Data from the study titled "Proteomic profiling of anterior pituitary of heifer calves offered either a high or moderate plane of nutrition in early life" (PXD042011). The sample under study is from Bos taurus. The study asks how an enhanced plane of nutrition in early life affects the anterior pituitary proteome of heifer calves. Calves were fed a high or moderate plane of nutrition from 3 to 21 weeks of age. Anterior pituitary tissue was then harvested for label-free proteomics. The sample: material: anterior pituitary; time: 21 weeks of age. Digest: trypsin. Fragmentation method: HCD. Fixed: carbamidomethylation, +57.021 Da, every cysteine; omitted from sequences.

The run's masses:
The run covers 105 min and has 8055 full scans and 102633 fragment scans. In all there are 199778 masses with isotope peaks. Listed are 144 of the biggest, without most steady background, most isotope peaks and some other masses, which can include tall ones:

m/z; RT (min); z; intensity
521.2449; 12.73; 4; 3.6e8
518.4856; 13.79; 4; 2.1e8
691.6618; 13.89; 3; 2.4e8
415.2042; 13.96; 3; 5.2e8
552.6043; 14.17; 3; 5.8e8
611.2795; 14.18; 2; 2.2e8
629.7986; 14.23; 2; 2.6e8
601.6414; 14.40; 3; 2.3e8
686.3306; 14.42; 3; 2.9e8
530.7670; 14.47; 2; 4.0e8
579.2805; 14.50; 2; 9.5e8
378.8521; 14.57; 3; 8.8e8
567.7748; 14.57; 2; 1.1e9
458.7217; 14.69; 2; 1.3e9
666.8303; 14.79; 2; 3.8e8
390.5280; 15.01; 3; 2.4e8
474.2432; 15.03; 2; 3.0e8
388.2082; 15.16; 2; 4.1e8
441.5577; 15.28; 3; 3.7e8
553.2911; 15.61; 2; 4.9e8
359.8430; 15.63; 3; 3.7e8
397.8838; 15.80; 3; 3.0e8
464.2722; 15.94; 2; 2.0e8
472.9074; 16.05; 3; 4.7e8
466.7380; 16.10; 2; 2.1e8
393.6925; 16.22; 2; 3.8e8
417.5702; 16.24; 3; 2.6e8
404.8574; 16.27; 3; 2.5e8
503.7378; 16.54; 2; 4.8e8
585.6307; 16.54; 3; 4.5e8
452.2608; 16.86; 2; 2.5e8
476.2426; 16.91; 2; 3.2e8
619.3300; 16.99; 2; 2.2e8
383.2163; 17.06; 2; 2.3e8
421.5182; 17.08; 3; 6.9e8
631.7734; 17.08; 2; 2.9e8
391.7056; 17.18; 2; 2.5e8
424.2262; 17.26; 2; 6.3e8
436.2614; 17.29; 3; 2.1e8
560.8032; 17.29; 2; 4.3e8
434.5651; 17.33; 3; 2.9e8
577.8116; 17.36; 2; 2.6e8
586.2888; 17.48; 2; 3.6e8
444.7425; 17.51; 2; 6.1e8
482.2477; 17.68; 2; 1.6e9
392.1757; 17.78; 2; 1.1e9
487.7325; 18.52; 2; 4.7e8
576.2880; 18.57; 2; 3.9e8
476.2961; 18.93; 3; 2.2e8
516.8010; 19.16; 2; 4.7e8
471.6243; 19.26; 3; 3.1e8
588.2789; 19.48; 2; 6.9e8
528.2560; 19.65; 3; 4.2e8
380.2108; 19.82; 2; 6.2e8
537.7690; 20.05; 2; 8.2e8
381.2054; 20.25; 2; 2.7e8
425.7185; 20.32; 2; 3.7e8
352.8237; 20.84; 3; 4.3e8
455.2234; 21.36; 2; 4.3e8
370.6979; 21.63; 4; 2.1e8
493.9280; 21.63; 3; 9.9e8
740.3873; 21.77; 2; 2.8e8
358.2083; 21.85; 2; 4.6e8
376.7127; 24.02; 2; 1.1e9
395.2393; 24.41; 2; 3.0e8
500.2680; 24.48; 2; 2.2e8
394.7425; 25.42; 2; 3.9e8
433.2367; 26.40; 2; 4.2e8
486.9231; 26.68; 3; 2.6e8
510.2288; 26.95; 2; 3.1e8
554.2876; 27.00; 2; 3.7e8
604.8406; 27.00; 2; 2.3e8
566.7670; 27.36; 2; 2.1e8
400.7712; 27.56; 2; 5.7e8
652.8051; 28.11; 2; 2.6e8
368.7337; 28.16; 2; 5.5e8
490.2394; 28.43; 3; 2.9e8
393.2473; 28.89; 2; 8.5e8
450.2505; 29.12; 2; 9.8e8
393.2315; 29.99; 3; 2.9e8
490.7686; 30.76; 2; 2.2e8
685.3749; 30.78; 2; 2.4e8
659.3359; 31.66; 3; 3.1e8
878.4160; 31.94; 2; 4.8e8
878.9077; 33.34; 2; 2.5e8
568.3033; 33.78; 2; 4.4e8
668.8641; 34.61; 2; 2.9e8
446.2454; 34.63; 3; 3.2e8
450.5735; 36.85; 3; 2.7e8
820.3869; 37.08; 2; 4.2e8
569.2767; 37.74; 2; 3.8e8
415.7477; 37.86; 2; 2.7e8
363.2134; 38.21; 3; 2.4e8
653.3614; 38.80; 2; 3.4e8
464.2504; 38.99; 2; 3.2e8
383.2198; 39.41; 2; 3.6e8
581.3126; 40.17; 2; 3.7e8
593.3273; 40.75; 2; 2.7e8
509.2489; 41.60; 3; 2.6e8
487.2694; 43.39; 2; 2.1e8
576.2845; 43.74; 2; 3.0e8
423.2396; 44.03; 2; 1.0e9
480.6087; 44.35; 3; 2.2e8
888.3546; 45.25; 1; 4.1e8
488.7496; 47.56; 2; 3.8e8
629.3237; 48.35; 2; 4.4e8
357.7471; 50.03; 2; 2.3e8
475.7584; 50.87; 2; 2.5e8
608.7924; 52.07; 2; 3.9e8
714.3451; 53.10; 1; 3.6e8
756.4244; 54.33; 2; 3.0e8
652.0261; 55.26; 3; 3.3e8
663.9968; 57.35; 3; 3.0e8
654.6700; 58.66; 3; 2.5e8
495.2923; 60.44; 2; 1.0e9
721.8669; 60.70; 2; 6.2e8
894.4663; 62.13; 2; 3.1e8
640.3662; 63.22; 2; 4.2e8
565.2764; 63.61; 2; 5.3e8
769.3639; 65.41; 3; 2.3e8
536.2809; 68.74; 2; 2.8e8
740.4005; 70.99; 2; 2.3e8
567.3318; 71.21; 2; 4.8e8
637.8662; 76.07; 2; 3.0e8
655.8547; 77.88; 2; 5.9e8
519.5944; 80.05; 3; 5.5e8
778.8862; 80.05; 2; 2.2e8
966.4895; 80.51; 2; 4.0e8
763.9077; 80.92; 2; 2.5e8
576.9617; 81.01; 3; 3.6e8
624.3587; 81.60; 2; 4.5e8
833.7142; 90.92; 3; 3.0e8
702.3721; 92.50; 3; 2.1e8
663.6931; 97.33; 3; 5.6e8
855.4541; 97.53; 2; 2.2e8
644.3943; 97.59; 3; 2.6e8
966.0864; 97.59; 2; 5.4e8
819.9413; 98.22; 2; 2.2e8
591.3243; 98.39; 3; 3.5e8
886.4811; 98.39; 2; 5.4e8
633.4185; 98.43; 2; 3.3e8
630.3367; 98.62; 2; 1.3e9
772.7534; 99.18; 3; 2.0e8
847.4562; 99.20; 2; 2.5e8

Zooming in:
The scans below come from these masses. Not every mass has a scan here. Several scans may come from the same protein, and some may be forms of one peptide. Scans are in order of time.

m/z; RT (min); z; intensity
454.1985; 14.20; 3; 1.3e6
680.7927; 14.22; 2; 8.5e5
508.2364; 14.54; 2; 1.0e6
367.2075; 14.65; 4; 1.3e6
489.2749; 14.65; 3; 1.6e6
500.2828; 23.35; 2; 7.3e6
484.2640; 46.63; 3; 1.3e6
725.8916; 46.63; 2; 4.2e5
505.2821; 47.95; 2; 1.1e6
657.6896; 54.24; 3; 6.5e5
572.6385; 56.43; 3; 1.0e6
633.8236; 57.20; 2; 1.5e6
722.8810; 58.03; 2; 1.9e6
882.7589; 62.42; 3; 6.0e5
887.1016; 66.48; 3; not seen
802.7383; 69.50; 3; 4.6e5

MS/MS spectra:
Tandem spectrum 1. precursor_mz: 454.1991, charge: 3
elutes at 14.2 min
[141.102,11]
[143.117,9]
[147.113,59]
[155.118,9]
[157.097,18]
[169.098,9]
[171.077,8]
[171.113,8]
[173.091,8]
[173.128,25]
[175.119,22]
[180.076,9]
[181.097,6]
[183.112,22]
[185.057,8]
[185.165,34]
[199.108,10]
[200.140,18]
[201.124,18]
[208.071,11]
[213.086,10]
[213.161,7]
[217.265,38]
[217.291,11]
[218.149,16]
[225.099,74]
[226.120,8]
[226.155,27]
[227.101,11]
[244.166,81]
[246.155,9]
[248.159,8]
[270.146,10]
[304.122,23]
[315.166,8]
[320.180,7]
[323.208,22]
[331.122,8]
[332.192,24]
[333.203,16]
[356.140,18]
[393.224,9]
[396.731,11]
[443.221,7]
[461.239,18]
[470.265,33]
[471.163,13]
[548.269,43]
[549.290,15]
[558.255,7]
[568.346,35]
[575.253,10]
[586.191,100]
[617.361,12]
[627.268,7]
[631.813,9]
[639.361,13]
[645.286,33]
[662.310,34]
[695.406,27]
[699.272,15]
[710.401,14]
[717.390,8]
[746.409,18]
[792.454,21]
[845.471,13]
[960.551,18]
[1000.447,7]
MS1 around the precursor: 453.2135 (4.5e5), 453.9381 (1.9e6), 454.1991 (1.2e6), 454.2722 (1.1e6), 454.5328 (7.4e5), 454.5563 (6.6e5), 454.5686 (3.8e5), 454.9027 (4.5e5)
Ions assigned: 147.113 -> y1, 218.149 -> y2, 332.192 -> y3, 461.239 -> y4, 548.269 -> y5, 662.310 -> y6, 225.099 -> b2, 356.140 -> b3, 471.163 -> b4, 586.191 -> b5, 699.272 -> b6, 200.140 -> y2-H2O, 201.124 -> y2-NH3, 315.166 -> y3-NH3, 443.221 -> y4-H2O, 645.286 -> y6-NH3, 331.122 -> int NSE
Shortlist:
- SHMDDLNSENAK, almost certain

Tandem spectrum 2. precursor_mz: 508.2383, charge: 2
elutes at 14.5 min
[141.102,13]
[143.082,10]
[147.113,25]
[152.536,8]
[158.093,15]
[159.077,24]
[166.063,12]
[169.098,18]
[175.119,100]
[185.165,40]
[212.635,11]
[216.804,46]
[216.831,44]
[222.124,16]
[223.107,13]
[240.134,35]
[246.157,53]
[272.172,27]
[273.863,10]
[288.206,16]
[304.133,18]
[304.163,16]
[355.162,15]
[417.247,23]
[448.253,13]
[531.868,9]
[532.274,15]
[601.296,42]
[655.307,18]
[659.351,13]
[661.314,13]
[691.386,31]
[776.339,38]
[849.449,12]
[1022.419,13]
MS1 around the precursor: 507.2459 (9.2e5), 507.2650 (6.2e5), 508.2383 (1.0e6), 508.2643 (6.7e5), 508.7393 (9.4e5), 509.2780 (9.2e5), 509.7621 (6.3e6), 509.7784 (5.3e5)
Ions assigned: 175.119 -> y1, 304.163 -> y2, 417.247 -> y3, 532.274 -> y4, 661.314 -> y5, 776.339 -> y6, 240.134 -> b2, 355.162 -> b3, 158.093 -> y1-NH3, 222.124 -> b2-H2O, 223.107 -> b2-NH3
Shortlist:
- [Gln->pyro-Glu]-QKDEDLER, almost certain

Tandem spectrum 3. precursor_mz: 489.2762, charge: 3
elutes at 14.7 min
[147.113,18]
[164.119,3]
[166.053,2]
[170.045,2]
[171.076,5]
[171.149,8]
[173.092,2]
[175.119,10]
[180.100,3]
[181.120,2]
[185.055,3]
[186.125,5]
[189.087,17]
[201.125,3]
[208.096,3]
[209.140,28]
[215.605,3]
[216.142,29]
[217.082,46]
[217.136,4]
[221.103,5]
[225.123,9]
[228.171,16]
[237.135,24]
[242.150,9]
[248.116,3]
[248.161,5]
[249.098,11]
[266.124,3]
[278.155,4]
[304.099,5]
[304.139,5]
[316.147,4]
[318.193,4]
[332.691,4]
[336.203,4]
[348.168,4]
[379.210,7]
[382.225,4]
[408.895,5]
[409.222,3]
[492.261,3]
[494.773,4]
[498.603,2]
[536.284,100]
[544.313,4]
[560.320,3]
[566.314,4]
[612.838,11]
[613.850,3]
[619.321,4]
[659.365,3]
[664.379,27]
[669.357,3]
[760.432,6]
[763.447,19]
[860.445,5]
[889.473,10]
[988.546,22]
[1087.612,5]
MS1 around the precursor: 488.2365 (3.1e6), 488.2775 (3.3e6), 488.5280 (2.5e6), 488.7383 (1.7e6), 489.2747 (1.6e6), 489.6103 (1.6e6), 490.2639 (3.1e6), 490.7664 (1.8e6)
Ions assigned: 147.113 -> y1, 560.320 -> y4, 760.432 -> y6, 889.473 -> y7, 988.546 -> y8, 494.773 -> y8++, 1087.612 -> y9, 544.313 -> y9++, 612.838 -> y10++, 408.895 -> y10+++, 242.150 -> b2, 379.210 -> b3, 225.123 -> b2-NH3
Shortlist:
- IQHVVETVRQEK, almost certain

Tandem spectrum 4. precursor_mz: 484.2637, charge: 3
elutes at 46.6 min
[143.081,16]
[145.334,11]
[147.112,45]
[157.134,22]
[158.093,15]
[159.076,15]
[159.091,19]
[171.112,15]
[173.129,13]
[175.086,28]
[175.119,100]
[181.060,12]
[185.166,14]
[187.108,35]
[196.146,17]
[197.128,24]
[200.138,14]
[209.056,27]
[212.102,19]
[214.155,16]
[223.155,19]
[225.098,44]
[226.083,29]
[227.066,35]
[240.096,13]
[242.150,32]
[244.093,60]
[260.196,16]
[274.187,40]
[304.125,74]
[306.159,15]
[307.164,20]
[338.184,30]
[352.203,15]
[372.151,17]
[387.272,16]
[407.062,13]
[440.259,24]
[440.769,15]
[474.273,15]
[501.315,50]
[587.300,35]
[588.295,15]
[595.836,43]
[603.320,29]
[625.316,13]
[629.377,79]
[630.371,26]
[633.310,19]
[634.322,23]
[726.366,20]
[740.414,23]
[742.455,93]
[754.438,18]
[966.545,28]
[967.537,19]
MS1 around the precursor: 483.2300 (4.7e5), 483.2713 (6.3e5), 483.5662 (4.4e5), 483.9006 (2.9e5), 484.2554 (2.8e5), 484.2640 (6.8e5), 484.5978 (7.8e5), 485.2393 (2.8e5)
Ions assigned: 175.119 -> y1, 274.187 -> y2, 387.272 -> y3, 501.315 -> y4, 629.377 -> y5, 742.455 -> y6, 440.259 -> y7++, 966.545 -> y8, 244.093 -> b2, 372.151 -> b3, 158.093 -> y1-NH3, 595.836 -> y10-NH3++, 226.083 -> b2-H2O, 227.066 -> b2-NH3, 214.155 -> int QL-CO, 225.098 -> int SH, 242.150 -> int QL, 338.184 -> int LSH
Shortlist:
- DQQLSHLQNLVR, almost certain

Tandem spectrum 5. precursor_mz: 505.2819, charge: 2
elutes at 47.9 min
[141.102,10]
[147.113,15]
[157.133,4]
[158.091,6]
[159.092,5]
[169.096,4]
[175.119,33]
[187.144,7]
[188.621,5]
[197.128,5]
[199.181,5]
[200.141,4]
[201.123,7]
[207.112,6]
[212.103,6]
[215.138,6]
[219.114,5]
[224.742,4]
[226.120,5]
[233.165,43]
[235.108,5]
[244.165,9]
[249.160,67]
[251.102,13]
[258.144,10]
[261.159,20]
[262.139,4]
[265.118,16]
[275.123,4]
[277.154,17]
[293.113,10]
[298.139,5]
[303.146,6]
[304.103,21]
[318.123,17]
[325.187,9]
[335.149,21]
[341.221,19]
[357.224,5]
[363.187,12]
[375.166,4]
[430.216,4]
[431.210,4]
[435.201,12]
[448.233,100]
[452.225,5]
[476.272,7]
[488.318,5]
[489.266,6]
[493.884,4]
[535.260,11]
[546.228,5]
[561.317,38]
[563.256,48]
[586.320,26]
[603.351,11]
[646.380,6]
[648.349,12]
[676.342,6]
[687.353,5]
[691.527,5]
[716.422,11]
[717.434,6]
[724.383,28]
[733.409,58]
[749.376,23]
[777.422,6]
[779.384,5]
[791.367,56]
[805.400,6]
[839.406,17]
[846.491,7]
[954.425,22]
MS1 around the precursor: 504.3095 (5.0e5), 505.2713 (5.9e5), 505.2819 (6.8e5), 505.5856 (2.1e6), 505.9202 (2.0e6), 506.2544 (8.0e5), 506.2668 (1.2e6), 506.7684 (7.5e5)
Ions assigned: 147.113 -> y1, 363.187 -> y3, 476.272 -> y4, 646.380 -> y6, 733.409 -> y7, 846.491 -> y8, 277.154 -> b2, 258.144 -> y2-H2O, 249.160 -> a2
Shortlist:
- YLSGLLSEK, almost certain
Another precursor seems to contribute: YRDQIDYIICR (3+, m/z 505.59): 175.119 -> y1, 335.149 -> y2, 435.201 -> b3, 448.233 -> y3, 561.317 -> y4, 563.256 -> b4, 676.342 -> b5, 724.383 -> y5, 791.367 -> b6, 839.406 -> y6, 954.425 -> b7

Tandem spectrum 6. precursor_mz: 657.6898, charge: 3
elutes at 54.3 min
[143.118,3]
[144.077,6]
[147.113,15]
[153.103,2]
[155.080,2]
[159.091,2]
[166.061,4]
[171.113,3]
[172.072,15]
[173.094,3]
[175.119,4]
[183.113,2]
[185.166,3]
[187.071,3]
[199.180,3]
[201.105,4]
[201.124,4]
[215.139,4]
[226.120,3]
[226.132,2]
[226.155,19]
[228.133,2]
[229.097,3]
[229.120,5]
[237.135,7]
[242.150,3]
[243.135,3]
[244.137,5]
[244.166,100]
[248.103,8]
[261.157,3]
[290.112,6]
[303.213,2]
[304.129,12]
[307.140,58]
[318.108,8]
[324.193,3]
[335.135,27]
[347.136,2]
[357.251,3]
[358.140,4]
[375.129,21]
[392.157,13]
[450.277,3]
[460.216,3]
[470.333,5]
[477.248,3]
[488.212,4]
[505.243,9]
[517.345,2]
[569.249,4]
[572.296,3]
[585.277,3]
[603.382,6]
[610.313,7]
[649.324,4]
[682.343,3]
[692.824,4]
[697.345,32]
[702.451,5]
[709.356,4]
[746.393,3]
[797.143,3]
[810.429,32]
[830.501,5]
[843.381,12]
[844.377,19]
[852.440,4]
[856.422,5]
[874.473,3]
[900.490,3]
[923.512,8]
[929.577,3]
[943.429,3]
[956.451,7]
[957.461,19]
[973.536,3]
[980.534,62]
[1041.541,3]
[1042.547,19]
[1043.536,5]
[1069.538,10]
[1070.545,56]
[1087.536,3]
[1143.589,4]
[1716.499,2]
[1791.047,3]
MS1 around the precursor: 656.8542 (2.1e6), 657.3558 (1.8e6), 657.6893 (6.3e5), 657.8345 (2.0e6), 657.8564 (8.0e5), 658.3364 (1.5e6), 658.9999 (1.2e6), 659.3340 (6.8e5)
Ions assigned: 147.113 -> y1, 603.382 -> y5, 702.451 -> y6, 830.501 -> y7, 929.577 -> y8, 237.135 -> b2, 709.356 -> b6, 856.422 -> b7
Shortlist:
- VHLEETFGEVQVTLNKK, highly likely

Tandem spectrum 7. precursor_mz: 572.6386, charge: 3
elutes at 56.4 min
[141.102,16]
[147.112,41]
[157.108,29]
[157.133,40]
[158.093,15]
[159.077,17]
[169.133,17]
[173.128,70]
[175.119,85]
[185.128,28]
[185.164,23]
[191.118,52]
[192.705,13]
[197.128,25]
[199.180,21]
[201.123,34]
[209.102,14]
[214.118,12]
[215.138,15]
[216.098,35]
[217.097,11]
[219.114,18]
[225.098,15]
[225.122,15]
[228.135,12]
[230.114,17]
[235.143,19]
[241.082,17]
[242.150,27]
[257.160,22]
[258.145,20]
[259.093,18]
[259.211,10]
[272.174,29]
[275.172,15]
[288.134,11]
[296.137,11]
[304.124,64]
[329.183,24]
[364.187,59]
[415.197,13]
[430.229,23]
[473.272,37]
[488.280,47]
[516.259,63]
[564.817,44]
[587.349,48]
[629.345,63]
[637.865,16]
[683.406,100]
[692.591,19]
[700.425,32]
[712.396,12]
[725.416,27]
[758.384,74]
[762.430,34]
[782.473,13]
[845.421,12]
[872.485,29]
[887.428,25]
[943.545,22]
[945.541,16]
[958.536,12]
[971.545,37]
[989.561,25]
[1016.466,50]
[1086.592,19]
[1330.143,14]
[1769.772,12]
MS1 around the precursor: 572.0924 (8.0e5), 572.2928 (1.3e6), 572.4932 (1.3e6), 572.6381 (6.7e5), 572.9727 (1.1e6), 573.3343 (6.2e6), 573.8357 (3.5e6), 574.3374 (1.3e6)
Ions assigned: 147.112 -> y1, 275.172 -> y2, 488.280 -> y4, 587.349 -> y5, 700.425 -> y6, 516.259 -> b4, 629.345 -> b5, 758.384 -> b6, 887.428 -> b7, 1016.466 -> b8, 257.160 -> y2-H2O, 258.145 -> y2-NH3, 683.406 -> y6-NH3
Shortlist:
- RVMELEEELVNVQK, almost certain

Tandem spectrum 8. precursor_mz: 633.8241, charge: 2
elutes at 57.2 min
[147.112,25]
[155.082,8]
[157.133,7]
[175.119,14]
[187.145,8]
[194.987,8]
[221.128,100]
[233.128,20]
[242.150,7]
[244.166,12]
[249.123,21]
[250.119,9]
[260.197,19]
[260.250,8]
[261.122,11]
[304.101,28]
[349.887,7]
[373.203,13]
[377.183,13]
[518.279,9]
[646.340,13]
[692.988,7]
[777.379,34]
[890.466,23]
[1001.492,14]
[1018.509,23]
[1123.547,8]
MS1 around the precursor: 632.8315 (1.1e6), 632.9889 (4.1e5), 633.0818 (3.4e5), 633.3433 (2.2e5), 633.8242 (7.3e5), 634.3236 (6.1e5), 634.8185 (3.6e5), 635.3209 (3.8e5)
Ions assigned: 147.112 -> y1, 260.197 -> y2, 518.279 -> y4, 646.340 -> y5, 777.379 -> y6, 890.466 -> y7, 249.123 -> b2, 377.183 -> b3, 1001.492 -> y8-NH3, 221.128 -> a2, 242.150 -> int QI
Shortlist:
- TFQIMQEELK, almost certain

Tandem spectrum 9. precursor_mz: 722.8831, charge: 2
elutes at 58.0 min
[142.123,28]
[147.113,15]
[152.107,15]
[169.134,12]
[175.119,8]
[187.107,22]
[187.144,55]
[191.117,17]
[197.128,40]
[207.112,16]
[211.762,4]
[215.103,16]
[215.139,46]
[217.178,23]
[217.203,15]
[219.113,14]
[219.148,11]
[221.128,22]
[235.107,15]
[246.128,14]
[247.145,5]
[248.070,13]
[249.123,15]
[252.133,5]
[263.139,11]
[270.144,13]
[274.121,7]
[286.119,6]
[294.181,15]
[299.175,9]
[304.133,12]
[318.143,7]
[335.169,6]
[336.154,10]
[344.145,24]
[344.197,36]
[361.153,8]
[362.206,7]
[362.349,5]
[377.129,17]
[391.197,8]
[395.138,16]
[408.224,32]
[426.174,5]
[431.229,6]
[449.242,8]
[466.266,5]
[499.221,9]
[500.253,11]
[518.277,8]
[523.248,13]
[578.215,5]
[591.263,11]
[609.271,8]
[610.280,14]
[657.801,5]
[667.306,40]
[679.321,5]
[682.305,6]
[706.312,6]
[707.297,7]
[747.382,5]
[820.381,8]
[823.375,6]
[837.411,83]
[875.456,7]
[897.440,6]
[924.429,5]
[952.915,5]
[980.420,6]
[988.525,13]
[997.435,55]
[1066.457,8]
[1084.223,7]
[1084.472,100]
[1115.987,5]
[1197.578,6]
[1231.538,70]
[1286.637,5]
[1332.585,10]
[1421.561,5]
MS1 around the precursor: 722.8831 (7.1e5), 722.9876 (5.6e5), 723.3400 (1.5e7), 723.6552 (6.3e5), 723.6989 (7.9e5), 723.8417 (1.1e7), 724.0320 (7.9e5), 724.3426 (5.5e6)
Ions assigned: 147.113 -> y1, 518.277 -> y4, 747.382 -> y6, 875.456 -> y7, 988.525 -> y8, 215.103 -> b2, 344.145 -> b3, 187.107 -> a2
Shortlist:
- DVEILQQTIEEK, about even

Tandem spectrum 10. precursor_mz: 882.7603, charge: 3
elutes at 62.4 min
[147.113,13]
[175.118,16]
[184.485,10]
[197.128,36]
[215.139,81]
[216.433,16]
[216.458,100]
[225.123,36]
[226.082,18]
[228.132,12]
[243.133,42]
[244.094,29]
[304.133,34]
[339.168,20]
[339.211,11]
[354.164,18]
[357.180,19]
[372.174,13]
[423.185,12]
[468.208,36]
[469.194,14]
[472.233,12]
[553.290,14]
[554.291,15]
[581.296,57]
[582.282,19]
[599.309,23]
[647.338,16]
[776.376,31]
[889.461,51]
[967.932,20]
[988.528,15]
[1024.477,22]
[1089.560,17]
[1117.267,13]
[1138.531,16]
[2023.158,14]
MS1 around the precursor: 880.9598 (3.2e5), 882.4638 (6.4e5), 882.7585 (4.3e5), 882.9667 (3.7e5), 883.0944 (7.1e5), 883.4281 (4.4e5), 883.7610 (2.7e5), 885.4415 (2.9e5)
Ions assigned: 147.113 -> y1, 647.338 -> y5, 776.376 -> y6, 889.461 -> y7, 988.528 -> y8, 1089.560 -> y9, 967.932 -> y16++, 1024.477 -> y17++, 243.133 -> b2, 372.174 -> b3, 599.309 -> b5, 225.123 -> b2-H2O, 354.164 -> b3-H2O, 468.208 -> b4-H2O, 469.194 -> b4-NH3, 581.296 -> b5-H2O, 582.282 -> b5-NH3, 215.139 -> a2, 226.082 -> int EN-H2O, 228.132 -> int NL, 244.094 -> int EN
Shortlist:
- ELENLLSQEEEENTVLEEENKK, highly likely

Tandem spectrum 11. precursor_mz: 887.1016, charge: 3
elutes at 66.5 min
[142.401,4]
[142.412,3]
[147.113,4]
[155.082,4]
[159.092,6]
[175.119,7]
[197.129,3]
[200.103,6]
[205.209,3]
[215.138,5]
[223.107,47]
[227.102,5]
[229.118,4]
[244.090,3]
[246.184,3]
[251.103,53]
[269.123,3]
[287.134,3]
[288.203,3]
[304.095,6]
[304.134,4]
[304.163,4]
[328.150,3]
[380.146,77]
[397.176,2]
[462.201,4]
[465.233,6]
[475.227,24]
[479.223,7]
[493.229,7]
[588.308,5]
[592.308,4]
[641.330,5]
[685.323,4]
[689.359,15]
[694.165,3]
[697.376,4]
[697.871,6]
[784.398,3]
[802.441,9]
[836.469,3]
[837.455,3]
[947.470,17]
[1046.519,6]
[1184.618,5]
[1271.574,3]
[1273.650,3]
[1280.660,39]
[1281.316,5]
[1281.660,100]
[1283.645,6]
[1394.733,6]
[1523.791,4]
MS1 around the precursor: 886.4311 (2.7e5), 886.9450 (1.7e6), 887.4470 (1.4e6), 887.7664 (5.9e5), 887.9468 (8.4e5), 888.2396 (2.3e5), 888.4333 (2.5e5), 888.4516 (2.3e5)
Ions assigned: 175.119 -> y1, 288.203 -> y2, 784.398 -> y6, 1046.519 -> y8, 1273.650 -> y10, 200.103 -> b2, 287.134 -> b3, 269.123 -> b3-H2O
Shortlist:
- QASPETSVSLNGSQNLVYETEHLR, highly likely

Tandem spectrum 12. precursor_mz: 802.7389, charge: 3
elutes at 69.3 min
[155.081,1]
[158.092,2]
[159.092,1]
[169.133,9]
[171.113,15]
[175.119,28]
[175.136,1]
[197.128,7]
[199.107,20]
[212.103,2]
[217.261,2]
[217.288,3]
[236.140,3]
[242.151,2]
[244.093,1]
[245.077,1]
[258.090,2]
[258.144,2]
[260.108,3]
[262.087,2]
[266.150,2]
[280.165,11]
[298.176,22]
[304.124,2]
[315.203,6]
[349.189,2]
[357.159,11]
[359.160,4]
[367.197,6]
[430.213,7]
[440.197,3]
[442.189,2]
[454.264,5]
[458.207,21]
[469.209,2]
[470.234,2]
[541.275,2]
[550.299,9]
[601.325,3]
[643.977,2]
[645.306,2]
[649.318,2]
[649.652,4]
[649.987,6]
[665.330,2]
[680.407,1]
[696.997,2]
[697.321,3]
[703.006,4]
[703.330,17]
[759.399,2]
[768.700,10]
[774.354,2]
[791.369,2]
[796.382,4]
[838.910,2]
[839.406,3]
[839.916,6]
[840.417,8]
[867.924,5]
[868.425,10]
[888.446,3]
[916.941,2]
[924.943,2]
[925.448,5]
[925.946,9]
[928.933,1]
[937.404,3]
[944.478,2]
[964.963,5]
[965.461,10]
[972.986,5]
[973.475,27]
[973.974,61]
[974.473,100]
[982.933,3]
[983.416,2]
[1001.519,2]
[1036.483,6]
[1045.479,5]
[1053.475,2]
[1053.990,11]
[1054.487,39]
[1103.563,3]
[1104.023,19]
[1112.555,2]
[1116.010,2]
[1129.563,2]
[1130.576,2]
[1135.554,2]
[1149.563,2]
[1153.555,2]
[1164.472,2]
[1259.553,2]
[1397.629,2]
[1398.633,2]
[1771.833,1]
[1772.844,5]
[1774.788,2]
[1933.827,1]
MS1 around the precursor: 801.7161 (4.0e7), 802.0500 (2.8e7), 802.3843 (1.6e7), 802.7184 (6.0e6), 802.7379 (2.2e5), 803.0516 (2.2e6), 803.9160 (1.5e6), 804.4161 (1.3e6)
Ions assigned: 759.399 -> y6, 888.446 -> y7, 1001.519 -> y8, 1129.563 -> y9, 244.093 -> b2, 937.404 -> b9, 469.209 -> b9++, 1036.483 -> b10, 1149.563 -> b11, 258.144 -> y2-NH3, 1112.555 -> y9-NH3
Shortlist:
- NEQAAHSAQVIQQLEDQLQQK, highly likely

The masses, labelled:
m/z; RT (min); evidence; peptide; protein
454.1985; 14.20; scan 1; SHMDDLNSENAK; GOLGB1
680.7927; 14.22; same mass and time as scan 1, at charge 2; SHMDDLNSENAK; GOLGB1
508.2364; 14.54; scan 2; [Gln->pyro-Glu]-QKDEDLER; GOLGB1
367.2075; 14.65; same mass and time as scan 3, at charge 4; IQHVVETVRQEK; GOLGB1
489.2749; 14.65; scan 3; IQHVVETVRQEK; GOLGB1
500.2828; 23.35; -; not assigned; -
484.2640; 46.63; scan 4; DQQLSHLQNLVR; GOLGB1
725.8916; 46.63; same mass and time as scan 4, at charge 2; DQQLSHLQNLVR; GOLGB1
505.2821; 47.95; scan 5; YLSGLLSEK; GOLGB1
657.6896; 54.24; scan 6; VHLEETFGEVQVTLNKK; GOLGB1
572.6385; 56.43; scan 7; RVMELEEELVNVQK; GOLGB1
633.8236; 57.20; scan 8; TFQIMQEELK; GOLGB1
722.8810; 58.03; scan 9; DVEILQQTIEEK (uncertain); GOLGB1, if the peptide is right
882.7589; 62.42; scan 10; ELENLLSQEEEENTVLEEENKK; GOLGB1
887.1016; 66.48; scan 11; QASPETSVSLNGSQNLVYETEHLR; GOLGB1
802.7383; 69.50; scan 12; NEQAAHSAQVIQQLEDQLQQK; GOLGB1

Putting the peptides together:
- Scans 1, 2, 3, 4, 5, 6, 7, 8, 10, 11 and 12: 11 peptides of Golgin B1 (GOLGB1, A0AAA9SMB5). These scans cover residues 417-437, 1420-1428, 1642-1653, 2128-2135, 2163-2179, 2422-2443, 2527-2538, 2664-2677, 2940-2949, 2988-2999 and 3018-3041 of its 3273 residues. Scan 9 may belong here too.